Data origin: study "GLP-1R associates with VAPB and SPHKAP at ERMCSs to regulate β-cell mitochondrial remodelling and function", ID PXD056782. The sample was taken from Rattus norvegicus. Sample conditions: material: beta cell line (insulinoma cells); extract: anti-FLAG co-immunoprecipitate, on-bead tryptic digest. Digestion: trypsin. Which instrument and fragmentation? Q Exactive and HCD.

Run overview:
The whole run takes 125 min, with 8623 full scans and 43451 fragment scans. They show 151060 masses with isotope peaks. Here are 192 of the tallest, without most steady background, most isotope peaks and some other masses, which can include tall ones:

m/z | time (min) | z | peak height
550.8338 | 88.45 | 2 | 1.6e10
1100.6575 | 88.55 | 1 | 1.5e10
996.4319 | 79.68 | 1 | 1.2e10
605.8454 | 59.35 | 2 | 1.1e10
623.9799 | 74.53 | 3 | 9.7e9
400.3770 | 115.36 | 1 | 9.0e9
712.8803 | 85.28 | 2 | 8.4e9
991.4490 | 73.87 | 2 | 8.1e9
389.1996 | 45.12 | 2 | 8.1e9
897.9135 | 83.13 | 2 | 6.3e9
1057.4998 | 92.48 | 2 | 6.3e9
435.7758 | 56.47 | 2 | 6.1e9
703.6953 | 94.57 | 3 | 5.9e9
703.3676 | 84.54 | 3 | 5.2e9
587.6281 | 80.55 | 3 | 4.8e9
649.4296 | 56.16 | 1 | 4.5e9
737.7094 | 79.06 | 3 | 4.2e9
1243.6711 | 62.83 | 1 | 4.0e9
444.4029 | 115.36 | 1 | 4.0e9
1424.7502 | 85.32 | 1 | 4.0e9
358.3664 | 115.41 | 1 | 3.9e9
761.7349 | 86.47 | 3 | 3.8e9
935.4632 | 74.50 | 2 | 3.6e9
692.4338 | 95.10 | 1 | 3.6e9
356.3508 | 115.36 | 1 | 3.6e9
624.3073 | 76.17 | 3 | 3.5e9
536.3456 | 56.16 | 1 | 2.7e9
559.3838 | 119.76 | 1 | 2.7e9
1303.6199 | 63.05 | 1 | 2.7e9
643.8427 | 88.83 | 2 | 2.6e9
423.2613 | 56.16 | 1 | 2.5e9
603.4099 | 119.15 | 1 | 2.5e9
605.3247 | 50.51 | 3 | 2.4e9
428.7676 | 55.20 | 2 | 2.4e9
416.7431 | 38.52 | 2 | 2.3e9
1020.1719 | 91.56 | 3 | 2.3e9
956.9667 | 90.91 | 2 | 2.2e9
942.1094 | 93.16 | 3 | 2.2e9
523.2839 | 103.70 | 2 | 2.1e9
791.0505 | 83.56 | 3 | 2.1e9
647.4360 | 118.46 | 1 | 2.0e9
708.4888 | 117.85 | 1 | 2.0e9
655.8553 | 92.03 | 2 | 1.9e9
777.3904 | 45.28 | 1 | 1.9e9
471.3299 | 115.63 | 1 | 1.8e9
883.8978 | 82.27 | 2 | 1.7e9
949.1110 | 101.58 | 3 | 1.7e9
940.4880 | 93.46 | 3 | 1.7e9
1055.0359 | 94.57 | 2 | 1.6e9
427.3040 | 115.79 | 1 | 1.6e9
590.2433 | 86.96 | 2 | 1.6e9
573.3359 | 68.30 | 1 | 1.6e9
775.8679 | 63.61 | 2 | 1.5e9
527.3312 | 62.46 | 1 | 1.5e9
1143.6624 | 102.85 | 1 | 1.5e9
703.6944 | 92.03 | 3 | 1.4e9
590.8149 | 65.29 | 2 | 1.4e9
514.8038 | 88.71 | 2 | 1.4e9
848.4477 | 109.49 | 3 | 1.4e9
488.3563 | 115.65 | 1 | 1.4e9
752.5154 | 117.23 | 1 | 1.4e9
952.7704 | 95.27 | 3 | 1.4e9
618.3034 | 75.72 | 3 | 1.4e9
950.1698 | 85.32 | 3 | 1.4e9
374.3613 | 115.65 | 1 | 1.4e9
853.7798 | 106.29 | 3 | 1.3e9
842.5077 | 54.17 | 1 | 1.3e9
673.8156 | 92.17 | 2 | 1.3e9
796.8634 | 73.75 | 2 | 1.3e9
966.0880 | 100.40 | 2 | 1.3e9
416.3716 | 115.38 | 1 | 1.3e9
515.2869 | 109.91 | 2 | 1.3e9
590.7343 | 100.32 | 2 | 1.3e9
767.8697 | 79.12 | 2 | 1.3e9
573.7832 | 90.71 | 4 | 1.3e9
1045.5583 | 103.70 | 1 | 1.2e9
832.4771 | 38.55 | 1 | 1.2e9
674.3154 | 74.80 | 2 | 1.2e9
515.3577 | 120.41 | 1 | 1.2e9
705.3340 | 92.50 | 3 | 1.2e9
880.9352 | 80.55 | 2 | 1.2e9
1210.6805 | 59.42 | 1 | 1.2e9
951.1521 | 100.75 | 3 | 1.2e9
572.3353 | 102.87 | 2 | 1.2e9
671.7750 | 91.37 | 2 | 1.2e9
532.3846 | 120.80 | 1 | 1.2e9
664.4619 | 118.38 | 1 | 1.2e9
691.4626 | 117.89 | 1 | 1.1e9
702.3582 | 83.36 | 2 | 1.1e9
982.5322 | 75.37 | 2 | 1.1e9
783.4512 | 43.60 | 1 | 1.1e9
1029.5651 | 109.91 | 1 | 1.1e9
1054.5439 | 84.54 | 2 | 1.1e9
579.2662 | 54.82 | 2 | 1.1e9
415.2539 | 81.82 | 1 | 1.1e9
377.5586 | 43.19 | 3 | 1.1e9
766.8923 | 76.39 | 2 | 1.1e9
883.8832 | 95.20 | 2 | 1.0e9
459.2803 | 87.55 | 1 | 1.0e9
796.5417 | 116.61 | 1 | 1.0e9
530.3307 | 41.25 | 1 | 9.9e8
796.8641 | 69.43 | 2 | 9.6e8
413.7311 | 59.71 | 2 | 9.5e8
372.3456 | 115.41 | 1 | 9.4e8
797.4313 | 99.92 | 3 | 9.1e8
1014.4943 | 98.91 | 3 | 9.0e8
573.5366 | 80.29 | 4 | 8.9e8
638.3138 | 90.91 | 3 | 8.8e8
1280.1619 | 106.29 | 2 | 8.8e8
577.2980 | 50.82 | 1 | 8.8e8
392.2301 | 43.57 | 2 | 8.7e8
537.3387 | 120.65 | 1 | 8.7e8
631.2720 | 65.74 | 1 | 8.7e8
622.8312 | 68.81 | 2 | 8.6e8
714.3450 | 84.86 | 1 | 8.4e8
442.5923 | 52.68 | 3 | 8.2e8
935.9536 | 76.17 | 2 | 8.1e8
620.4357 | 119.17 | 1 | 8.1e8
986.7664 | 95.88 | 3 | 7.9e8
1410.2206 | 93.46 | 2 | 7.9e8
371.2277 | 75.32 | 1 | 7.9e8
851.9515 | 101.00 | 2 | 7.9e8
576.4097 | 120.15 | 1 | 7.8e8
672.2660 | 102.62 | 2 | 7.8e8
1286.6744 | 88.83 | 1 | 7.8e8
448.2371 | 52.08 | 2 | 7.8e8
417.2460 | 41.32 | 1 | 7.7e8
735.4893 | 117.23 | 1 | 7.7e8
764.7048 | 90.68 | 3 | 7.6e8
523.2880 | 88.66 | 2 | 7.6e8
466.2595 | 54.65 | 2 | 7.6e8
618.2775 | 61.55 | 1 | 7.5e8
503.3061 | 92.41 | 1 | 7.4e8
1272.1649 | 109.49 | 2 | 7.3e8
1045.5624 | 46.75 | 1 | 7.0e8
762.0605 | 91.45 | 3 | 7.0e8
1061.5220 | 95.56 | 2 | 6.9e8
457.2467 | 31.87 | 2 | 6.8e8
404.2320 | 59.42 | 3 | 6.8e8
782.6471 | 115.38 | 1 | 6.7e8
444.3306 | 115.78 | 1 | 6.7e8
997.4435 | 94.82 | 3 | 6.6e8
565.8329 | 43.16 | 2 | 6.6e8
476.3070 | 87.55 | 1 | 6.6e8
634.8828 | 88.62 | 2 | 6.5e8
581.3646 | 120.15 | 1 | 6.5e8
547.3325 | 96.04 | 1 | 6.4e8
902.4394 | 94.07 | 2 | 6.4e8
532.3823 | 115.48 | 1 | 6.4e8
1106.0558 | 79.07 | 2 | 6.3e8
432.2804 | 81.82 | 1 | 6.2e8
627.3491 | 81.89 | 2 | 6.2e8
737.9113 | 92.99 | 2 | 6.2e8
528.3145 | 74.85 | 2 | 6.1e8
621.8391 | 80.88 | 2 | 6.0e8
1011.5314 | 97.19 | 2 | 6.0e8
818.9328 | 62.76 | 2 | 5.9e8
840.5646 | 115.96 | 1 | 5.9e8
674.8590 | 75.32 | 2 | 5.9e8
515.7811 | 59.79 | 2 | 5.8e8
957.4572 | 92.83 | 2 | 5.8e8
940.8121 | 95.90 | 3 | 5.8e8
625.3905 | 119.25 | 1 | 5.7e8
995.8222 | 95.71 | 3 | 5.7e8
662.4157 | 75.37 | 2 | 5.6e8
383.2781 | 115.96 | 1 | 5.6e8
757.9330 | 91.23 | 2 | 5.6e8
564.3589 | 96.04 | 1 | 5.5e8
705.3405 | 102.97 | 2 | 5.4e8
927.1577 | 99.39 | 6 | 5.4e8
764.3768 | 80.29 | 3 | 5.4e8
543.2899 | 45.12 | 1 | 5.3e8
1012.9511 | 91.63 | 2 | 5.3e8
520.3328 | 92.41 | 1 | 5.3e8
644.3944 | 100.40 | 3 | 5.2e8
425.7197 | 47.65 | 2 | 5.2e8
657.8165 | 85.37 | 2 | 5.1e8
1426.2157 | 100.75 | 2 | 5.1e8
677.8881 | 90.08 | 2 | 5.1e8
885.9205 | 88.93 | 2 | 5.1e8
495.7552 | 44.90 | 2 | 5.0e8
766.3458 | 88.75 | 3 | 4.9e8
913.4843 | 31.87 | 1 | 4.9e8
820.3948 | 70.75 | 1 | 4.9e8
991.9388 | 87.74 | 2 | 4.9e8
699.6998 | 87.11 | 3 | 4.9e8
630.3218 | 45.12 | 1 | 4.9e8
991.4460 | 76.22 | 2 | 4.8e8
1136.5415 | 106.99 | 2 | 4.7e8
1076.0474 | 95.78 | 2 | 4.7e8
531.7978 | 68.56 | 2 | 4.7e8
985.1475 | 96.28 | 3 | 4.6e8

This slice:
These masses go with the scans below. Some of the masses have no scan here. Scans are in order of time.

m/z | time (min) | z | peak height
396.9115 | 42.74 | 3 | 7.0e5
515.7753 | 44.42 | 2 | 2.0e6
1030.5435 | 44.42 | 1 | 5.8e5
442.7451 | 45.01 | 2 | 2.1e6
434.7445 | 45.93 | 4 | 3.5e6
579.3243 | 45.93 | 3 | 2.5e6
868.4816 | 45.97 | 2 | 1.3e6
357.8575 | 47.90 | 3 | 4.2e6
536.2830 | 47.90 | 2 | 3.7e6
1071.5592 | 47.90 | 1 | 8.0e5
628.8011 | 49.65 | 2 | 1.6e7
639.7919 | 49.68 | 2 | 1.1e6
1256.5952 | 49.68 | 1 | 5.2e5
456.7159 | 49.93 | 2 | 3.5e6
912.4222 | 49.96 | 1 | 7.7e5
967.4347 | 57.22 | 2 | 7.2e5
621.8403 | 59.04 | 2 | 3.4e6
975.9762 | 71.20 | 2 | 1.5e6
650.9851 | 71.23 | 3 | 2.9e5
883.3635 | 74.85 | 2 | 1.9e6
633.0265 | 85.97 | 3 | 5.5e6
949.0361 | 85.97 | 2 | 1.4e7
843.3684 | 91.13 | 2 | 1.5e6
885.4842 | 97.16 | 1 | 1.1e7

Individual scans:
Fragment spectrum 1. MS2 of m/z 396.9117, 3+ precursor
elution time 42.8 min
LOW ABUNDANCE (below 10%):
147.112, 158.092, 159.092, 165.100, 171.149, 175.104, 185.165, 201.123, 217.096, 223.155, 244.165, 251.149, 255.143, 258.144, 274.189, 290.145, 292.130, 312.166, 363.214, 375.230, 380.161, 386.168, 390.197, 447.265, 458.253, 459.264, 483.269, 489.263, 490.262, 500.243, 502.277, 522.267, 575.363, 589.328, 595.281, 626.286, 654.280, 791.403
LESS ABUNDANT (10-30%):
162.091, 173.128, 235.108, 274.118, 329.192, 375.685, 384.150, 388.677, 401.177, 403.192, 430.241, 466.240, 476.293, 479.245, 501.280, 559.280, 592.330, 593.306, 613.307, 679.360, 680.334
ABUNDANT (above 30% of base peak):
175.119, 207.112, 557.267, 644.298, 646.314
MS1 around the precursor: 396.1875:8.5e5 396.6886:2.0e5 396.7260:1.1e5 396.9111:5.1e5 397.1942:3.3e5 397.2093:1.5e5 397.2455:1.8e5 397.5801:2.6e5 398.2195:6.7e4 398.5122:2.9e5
Leading candidate: KPHIVIATPGR (prob. 99%)
Ions assigned:
158.092,y1-17
165.100,y3^2
175.119,y1
207.112,y4-17^2
312.166,y3-17
329.192,y3
363.214,b3
430.241,y4
459.264,b4-17
476.293,b4
483.269,y5-18
501.280,y5
575.363,b5

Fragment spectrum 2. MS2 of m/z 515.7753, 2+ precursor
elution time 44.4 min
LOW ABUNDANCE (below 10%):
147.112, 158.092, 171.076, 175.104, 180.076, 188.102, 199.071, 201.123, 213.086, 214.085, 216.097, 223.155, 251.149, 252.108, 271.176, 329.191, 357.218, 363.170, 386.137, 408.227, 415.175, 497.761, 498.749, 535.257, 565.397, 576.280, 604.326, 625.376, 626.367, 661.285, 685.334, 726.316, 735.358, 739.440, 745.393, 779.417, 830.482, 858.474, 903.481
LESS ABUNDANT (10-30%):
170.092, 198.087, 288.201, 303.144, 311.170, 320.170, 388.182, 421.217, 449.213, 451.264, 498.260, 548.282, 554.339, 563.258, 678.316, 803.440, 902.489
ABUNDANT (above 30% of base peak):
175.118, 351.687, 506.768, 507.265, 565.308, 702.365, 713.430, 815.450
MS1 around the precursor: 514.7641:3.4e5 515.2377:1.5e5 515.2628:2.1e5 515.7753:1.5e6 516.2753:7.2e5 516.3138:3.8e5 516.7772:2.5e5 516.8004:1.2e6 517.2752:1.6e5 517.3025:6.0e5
Leading candidate: QSLHNYLR (prob. 99%)
Ions assigned:
158.092,y1-17
175.118,y1
188.102,a2
198.087,b2-18
199.071,b2-17
201.123,internal-SL
216.097,b2
223.155,internal-LH-28
251.149,internal-LH
252.108,internal-HN
271.176,y2-17
288.201,y2
311.170,b3-18
351.687,y5^2
363.170,b6-18^2
408.227,y6^2
449.213,b4-17
451.264,y3
506.768,parent-18^2
507.265,parent-17^2
548.282,y4-17
563.258,b5-17
565.308,y4
685.334,y5-17
702.365,y5
726.316,b6-17
815.450,y6
902.489,y7

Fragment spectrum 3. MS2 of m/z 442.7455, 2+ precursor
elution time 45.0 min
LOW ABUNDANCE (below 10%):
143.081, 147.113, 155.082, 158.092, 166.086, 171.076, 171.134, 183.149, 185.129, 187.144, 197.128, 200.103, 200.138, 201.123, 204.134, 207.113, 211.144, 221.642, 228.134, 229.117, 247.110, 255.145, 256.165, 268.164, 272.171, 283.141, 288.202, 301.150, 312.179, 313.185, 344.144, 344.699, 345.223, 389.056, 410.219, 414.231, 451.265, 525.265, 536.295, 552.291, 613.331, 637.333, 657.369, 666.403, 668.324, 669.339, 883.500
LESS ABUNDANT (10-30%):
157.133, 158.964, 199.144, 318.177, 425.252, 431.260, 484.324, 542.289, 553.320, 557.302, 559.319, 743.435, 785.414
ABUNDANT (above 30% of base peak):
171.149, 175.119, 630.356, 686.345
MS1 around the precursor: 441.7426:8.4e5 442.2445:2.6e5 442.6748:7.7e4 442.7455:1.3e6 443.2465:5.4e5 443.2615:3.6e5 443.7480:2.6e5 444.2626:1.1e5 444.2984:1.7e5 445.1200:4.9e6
Leading candidate: VVEDPGIR (prob. 99%)
Ions assigned:
155.082,internal-PG
158.092,y1-17
171.149,a2
175.119,y1
199.144,b2
201.123,internal-VE-28
221.642,y4^2
229.117,internal-VE
268.164,internal-PGI
288.202,y2
344.144,internal-VED
345.223,y3
425.252,y4-17
557.302,y5
686.345,y6
785.414,y7
Apparently also in the isolation window: AAIAQLNGK (2+, m/z 443.26): b2 143.081, y1 147.113, y2 204.134, b3 256.165, y3 318.177, y4 431.260, y5 559.319, y6 630.356, y7 743.435

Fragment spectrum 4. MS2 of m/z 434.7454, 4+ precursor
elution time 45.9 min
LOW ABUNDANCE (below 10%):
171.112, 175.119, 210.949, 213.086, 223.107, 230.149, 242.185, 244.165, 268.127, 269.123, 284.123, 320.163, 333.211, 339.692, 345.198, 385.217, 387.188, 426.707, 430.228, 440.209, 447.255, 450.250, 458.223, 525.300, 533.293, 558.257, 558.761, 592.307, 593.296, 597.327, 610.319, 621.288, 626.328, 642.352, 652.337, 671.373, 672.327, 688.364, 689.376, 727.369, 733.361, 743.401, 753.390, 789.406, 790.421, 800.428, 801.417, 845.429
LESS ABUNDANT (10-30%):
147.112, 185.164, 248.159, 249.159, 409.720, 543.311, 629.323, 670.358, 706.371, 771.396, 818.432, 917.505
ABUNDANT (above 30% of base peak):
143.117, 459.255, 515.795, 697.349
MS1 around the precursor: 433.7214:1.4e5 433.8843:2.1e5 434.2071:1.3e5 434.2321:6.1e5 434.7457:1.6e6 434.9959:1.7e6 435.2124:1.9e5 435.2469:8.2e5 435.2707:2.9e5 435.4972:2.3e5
Leading candidate: LKETAYIVERPSTTK (prob. 99%)
Ions assigned:
147.112,y1
230.149,y2-18
242.185,b2
248.159,y2
345.198,y6^2
385.217,internal-VER
387.188,internal-PSTT
409.720,y7^2
430.228,internal-KETA
447.255,internal-AYIV
450.250,y8-18^2
459.255,y8^2
515.795,y9^2
525.300,b5-18
533.293,y5
543.311,b5
597.327,y10^2
642.352,b11-17^2
688.364,b6-18
706.371,b6
800.428,y7-18
818.432,y7
917.505,y8

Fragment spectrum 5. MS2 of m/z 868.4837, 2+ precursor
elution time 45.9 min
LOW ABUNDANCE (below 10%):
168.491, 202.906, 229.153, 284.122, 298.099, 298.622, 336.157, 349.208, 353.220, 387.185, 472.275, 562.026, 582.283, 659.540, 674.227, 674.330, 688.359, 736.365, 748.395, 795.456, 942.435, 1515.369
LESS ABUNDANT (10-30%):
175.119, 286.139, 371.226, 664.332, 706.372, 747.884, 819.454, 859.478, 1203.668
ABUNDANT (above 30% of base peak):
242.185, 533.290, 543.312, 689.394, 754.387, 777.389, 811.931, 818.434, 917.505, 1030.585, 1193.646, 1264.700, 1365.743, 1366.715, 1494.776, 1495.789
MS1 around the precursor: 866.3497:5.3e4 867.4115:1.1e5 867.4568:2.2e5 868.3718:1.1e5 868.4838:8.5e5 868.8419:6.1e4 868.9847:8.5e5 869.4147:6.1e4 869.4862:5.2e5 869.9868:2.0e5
Same neutral mass as scan 4, in a different charge state and at about the same time. Recurring here: scan 4's b2, b5, b6, y5, y7 and y8.
Leading candidate: LKETAYIVERPSTTK (prob. 99%)
Ions assigned:
242.185,b2
286.139,internal-PST
336.157,internal-TAY
349.208,y3
353.220,b3-18
371.226,b3
387.185,internal-PSTT
472.275,b4
533.290,y5
543.312,b5
688.359,b6-18
689.394,y6
706.372,b6
747.884,y13^2
811.931,y14^2
818.434,y7
819.454,b7
859.478,parent-18^2
917.505,y8
1030.585,y9
1193.646,y10
1203.668,b10
1264.700,y11
1365.743,y12
1494.776,y13
1495.789,y13 iso1

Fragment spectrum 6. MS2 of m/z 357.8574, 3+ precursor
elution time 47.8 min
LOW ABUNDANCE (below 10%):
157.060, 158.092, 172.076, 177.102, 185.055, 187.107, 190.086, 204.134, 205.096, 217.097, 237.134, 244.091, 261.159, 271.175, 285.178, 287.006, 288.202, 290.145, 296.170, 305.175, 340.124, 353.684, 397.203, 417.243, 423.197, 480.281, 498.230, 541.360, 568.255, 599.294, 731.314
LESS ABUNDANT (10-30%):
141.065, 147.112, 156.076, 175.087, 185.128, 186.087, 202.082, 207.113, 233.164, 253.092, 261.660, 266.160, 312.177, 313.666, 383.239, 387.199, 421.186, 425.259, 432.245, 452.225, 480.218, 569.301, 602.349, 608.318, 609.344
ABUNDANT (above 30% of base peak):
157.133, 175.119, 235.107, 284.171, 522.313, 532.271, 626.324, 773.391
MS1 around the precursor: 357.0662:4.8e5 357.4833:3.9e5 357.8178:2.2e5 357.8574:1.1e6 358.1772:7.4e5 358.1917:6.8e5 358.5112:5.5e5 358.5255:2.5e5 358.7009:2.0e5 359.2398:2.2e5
Leading candidate: GGALFGGEVHK (prob. 99%)
Ions assigned:
147.112,y1
158.092,a3
186.087,b3
244.091,internal-GGE
266.160,y2-18
284.171,y2
313.666,y6^2
383.239,y3
387.199,y7^2
423.197,internal-GEVH
569.301,y5
608.318,y6-18
626.324,y6
773.391,y7

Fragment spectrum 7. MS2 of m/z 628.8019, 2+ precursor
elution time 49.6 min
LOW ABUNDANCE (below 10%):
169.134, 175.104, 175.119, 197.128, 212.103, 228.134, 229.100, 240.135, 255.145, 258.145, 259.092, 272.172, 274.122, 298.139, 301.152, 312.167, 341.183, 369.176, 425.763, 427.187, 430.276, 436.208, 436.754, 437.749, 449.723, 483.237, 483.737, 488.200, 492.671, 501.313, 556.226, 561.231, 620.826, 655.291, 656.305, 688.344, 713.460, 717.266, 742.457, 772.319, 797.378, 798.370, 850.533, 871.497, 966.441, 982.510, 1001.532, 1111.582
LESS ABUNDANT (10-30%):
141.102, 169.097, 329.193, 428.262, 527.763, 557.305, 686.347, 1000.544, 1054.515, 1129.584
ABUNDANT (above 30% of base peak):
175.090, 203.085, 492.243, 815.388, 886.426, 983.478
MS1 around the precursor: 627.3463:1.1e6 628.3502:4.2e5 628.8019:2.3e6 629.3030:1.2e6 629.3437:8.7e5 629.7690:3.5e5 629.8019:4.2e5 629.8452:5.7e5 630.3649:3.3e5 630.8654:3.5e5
Leading candidate: AMAPAEEEVGPR (prob. 99%)
Ions assigned:
141.102,internal-AP-28
169.097,internal-AP
175.090,a2
175.119,y1
203.085,b2
240.135,internal-APA
255.145,y2-17
259.092,internal-EE
272.172,y2
274.122,b3
298.139,internal-PAE
312.167,y3-17
329.193,y3
369.176,internal-APAE
428.262,y4
483.237,y9-18^2
483.737,y9-18^2 iso1
492.243,y9^2
527.763,y10^2
556.226,internal-PAEEE
557.305,y5
655.291,internal-PAEEEV
686.347,y6
797.378,y7-18
798.370,y7-17
815.388,y7
886.426,y8
983.478,y9
1054.515,y10
Apparently also in the isolation window: KEEELQAALAR (2+, m/z 629.34): b2 258.145, y4 430.276, y5 501.313, y7 742.457, y8 871.497, y9 1000.544, y10 1129.584

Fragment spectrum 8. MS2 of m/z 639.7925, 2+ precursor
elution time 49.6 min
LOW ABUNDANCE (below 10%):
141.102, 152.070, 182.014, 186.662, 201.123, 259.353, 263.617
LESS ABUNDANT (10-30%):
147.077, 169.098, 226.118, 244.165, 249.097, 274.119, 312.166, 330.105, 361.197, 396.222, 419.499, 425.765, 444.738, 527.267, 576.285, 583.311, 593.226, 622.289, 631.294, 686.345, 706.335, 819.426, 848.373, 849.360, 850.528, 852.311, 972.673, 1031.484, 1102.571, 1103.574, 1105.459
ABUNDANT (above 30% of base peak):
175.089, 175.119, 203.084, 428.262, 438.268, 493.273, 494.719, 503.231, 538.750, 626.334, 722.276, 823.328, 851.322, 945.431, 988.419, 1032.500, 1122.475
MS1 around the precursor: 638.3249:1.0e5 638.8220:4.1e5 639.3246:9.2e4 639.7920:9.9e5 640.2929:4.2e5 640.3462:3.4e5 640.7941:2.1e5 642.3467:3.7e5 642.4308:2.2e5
Compared with scan 7, the neutral mass is about 21.98 Da heavier. The peaks in common include that scan's b2, b3, y1, y4 and y6. Moved by the same mass, divided by the ion's charge: scan 7's y9^2 to 503.231, y10^2 to 538.750.
Leading candidate: AMAPAEEEVGPR plus a sodium ion in place of a proton (+21.982 Da), site not determined (prob. 90%)
Ions assigned:
141.102,internal-AP-28
169.098,internal-AP
175.089,a2
175.119,y1
203.084,b2
274.119,b3
312.166,y3-17
428.262,y4
494.719,y9-17^2
503.231,y9^2
538.750,y10^2
593.226,b6
686.345,y6
722.276,b7
823.328,a8
851.322,b8
988.419,y9-17

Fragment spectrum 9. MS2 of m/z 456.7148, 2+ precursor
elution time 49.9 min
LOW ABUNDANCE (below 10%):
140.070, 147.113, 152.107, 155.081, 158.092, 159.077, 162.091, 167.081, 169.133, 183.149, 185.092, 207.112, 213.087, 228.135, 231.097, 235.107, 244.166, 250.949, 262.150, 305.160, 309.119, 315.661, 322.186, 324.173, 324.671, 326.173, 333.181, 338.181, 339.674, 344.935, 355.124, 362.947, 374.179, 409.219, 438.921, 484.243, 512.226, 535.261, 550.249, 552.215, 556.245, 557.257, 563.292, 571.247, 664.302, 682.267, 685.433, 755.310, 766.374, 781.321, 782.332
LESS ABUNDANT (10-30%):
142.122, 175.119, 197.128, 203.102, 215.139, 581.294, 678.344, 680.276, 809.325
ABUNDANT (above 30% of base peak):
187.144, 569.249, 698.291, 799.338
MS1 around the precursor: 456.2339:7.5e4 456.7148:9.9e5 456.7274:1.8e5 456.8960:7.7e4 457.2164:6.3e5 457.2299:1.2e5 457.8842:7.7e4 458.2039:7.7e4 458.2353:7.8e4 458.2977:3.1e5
Leading candidate: LTEGCSFR (prob. 99%)
Ions assigned:
158.092,y1-17
175.119,y1
187.144,a2
197.128,b2-18
203.102,internal-TE-28
207.112,internal-SF-28
213.087,internal-TE-18
215.139,b2
231.097,internal-TE
235.107,internal-SF
305.160,y2-17
322.186,y2
326.173,b3-18
409.219,y3
512.226,y4
569.249,y5
680.276,y6-18
698.291,y6
781.321,y7-18
799.338,y7

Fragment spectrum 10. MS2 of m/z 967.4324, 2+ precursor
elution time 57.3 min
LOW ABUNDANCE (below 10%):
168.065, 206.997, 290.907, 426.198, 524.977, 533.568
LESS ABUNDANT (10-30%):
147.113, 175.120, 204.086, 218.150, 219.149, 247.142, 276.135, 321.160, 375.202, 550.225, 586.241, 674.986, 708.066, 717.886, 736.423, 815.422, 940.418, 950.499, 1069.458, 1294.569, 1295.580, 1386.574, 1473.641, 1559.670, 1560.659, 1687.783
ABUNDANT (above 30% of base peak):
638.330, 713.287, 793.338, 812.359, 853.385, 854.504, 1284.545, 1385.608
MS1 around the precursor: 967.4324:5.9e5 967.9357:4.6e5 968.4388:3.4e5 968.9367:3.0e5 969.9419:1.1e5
Leading candidate: VFQSSTSQEQVYNDCAK (prob. 99%)
Ions assigned:
147.113,y1
218.150,y2
219.149,a2
247.142,b2
276.135,internal-FQ
321.160,y3
375.202,b3
550.225,y5
713.287,y6
812.359,y7
940.418,y8
1069.458,y9
1284.545,y11
1385.608,y12
1559.670,y14

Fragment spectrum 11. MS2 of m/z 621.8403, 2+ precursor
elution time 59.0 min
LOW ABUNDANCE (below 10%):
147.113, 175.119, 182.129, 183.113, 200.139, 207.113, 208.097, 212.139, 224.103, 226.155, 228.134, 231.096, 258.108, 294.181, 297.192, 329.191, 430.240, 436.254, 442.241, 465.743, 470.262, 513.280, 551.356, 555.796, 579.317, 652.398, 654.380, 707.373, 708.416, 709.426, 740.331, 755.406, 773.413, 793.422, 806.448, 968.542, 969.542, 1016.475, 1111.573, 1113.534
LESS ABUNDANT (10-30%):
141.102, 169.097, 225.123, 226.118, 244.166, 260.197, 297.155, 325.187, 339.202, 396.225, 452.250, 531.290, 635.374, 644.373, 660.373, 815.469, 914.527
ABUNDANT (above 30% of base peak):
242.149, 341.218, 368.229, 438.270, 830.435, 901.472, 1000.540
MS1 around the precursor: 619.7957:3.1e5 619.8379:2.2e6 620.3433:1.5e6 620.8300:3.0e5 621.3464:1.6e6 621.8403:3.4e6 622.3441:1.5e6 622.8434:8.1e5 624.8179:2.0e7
Leading candidate: LQVAGEITTGPR selected as M+1 (prob. 90%)
Ions assigned:
175.119,y1
200.139,internal-QV-28
225.123,b2-17
228.134,internal-QV
242.149,b2
258.108,internal-AGE
329.191,y3
341.218,b3
430.240,y4
452.250,b5-17
513.280,y5-18
531.290,y5
555.796,y11-18^2
644.373,y6
755.406,y7-18
773.413,y7
830.435,y8
901.472,y9
1000.540,y10
1111.573,y11-17

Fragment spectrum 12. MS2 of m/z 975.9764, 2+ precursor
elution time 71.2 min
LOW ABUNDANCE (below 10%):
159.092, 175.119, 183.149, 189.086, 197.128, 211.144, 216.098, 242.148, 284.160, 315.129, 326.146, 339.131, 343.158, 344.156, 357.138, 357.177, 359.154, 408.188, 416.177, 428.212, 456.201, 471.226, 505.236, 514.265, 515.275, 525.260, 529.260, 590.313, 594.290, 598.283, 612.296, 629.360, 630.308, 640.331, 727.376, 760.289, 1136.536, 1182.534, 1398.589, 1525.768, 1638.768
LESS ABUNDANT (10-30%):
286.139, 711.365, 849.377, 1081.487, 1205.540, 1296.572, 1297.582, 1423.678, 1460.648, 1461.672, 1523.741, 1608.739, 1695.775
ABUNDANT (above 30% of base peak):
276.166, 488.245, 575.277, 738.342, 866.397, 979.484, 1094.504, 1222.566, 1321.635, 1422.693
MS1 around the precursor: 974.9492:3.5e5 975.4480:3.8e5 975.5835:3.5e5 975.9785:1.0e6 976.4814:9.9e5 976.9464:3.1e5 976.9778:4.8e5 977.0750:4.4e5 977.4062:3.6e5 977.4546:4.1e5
Leading candidate: AAIGDTTVQDIQYSPDTR (prob. 99%)
Ions assigned:
175.119,y1
242.148,internal-IQ
276.166,y2
286.139,internal-IGD
343.158,internal-VQD
357.177,internal-QDI
428.212,b5
488.245,y4
529.260,b6
575.277,y5
612.296,b7-18
630.308,b7
711.365,b8-18
738.342,y6
849.377,y7-17
866.397,y7
979.484,y8
1094.504,y9
1205.540,y10-17
1222.566,y10
1321.635,y11
1422.693,y12
1523.741,y13
1638.768,y14
1695.775,y15

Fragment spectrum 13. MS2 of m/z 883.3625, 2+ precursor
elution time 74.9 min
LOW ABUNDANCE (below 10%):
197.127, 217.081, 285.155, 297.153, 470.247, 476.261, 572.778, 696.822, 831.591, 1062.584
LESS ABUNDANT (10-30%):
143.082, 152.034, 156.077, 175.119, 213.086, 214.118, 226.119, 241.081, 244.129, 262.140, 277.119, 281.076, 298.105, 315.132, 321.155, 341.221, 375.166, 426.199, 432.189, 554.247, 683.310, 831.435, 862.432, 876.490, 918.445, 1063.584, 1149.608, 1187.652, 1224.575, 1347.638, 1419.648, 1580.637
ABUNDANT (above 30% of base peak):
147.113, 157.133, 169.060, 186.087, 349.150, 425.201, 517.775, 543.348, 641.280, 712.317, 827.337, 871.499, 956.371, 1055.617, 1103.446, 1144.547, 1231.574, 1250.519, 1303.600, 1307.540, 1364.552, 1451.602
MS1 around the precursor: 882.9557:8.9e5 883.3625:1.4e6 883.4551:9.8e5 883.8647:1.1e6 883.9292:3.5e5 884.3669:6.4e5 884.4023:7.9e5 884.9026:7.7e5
Leading candidate: GQESGGFFEDASEYDK (prob. 99%)
Ions assigned:
147.113,y1
169.060,b2-17
186.087,b2
217.081,internal-ES
244.129,y2-18
262.140,y2
277.119,internal-FE
298.105,b3-17
315.132,b3
349.150,internal-SGGF
425.201,y3
554.247,y4
641.280,y5
712.317,y6
827.337,y7
956.371,y8
1103.446,y9
1250.519,y10
1307.540,y11
1364.552,y12
1451.602,y13
1580.637,y14
Apparently also in the isolation window: AAAATETSSVFADPVISK (2+, m/z 882.95): b2 143.082, b3 214.118, b4 285.155, y5 543.348, y10 1062.584, y11 1149.608

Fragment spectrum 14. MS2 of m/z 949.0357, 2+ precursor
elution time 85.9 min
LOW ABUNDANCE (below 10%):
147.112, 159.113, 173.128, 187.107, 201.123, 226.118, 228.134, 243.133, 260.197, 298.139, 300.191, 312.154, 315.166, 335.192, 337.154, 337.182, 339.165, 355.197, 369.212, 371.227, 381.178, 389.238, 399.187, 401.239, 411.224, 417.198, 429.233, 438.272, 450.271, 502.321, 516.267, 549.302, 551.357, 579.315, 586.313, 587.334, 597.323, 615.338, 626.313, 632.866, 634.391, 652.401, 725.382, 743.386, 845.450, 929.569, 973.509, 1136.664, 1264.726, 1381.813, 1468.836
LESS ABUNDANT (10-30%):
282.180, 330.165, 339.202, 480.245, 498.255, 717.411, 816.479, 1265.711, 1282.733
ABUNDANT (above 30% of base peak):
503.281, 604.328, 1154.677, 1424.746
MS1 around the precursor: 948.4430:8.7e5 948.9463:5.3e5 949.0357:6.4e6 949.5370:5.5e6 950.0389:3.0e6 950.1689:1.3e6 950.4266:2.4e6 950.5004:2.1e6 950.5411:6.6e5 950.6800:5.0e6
Leading candidate: VSLESVQPQLVITPASTK (prob. 99%)
Ions assigned:
147.112,y1
159.113,a2
173.128,internal-SL-28
187.107,b2
201.123,internal-SL
226.118,internal-QP
228.134,internal-VQ
243.133,internal-LE
282.180,b3-18
300.191,b3
312.154,internal-SLE-18
315.166,internal-SVQ
330.165,internal-SLE
335.192,y3
339.202,internal-PQL
401.239,a4
411.224,b4-18
417.198,internal-SLES
429.233,b4
438.272,internal-PQLV
498.255,b5-18
503.281,y5
516.267,b5
551.357,internal-PQLVI
586.313,y6-18
597.323,b6-18
604.328,y6
615.338,b6
632.866,y12-18^2
652.401,internal-PQLVIT
717.411,y7
725.382,b7-18
743.386,b7
816.479,y8
929.569,y9
1136.664,y11-18
1154.677,y11
1264.726,y12-18
1265.711,y12-17
1282.733,y12
1381.813,y13
1468.836,y14

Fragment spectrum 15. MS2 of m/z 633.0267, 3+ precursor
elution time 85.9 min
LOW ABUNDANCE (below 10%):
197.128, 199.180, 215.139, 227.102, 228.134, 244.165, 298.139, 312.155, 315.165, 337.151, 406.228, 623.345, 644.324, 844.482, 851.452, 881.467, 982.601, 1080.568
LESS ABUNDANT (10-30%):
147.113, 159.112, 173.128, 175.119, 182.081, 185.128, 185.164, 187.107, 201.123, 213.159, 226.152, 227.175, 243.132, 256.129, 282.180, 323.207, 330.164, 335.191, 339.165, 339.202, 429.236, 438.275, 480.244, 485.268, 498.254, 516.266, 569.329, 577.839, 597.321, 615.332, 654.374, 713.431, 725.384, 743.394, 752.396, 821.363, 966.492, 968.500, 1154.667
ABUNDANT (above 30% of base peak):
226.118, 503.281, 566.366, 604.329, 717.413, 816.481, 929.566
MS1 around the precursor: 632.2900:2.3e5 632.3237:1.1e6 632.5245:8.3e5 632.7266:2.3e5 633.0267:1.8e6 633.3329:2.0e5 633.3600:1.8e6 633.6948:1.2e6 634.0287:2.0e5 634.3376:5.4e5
Same neutral mass as scan 14, in a different charge state and at about the same time. Recurring here: that scan's y1, y3, y5, y6, y7, y8, y9 and y11.
Leading candidate: VSLESVQPQLVITPASTK (prob. 99%)
Ions assigned:
147.113,y1
159.112,a2
173.128,internal-SL-28
185.164,internal-LV-28
187.107,b2
197.128,internal-IT-18
201.123,internal-SL
213.159,internal-LV
215.139,internal-IT
226.118,internal-QP
228.134,internal-VQ
243.132,internal-LE
256.129,internal-PAS
282.180,b3-18
312.155,internal-SLE-18
315.165,internal-SVQ
330.164,internal-SLE
335.191,y3
339.202,internal-PQL
406.228,y4
429.236,b4
485.268,y5-18
498.254,b5-18
503.281,y5
516.266,b5
569.329,y11-17^2
577.839,y11^2
597.321,b6-18
604.329,y6
615.332,b6
717.413,y7
725.384,b7-18
743.394,b7
816.481,y8
929.566,y9
968.500,b9
1154.667,y11

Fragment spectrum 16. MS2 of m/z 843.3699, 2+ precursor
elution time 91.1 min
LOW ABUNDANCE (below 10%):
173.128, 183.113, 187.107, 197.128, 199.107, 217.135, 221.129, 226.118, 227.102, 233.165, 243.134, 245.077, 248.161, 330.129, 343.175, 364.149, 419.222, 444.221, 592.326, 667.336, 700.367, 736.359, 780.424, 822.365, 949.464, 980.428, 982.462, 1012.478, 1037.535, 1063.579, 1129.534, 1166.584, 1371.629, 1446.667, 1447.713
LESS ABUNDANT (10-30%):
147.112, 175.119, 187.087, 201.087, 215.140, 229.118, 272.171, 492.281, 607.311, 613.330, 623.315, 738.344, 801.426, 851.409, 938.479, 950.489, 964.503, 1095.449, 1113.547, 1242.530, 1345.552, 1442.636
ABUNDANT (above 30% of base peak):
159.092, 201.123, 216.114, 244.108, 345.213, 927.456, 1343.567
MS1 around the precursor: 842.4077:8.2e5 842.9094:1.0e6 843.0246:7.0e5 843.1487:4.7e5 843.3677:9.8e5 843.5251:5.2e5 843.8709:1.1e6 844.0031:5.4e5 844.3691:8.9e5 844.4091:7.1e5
Leading candidate: GWVTFDEDEDFPTK (prob. 99%)
Ions assigned:
147.112,y1
159.092,imm. W
173.128,internal-VT-28
183.113,internal-VT-18
199.107,internal-PT
201.123,internal-VT
216.114,a2
244.108,b2
245.077,internal-DE
248.161,y2
343.175,b3
345.213,y3
364.149,internal-TFD
444.221,b4
492.281,y4
607.311,y5
736.359,y6
980.428,y8
1095.449,y9
1242.530,y10
1343.567,y11
1442.636,y12

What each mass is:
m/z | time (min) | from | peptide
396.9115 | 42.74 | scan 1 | KPHIVIATPGR
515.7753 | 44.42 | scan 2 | QSLHNYLR
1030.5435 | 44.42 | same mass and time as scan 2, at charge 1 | QSLHNYLR
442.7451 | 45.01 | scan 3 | VVEDPGIR
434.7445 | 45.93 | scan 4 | LKETAYIVERPSTTK
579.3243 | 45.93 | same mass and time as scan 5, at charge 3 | LKETAYIVERPSTTK
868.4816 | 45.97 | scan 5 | LKETAYIVERPSTTK
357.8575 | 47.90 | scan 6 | GGALFGGEVHK
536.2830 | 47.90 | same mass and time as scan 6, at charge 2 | GGALFGGEVHK
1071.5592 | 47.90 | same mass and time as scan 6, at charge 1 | GGALFGGEVHK
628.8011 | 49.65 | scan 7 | AMAPAEEEVGPR
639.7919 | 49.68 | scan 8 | AMAPAEEEVGPR with a sodium ion in place of a proton (+21.982 Da); the site is not settled
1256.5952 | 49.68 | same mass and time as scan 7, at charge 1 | AMAPAEEEVGPR
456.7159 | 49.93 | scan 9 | LTEGCSFR
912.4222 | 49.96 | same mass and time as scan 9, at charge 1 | LTEGCSFR
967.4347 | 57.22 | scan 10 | VFQSSTSQEQVYNDCAK
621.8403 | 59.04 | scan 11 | LQVAGEITTGPR selected as M+1
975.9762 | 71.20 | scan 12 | AAIGDTTVQDIQYSPDTR
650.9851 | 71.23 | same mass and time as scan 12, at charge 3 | AAIGDTTVQDIQYSPDTR
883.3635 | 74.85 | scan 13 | GQESGGFFEDASEYDK
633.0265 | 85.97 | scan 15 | VSLESVQPQLVITPASTK
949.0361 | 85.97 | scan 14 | VSLESVQPQLVITPASTK
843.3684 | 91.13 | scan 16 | GWVTFDEDEDFPTK
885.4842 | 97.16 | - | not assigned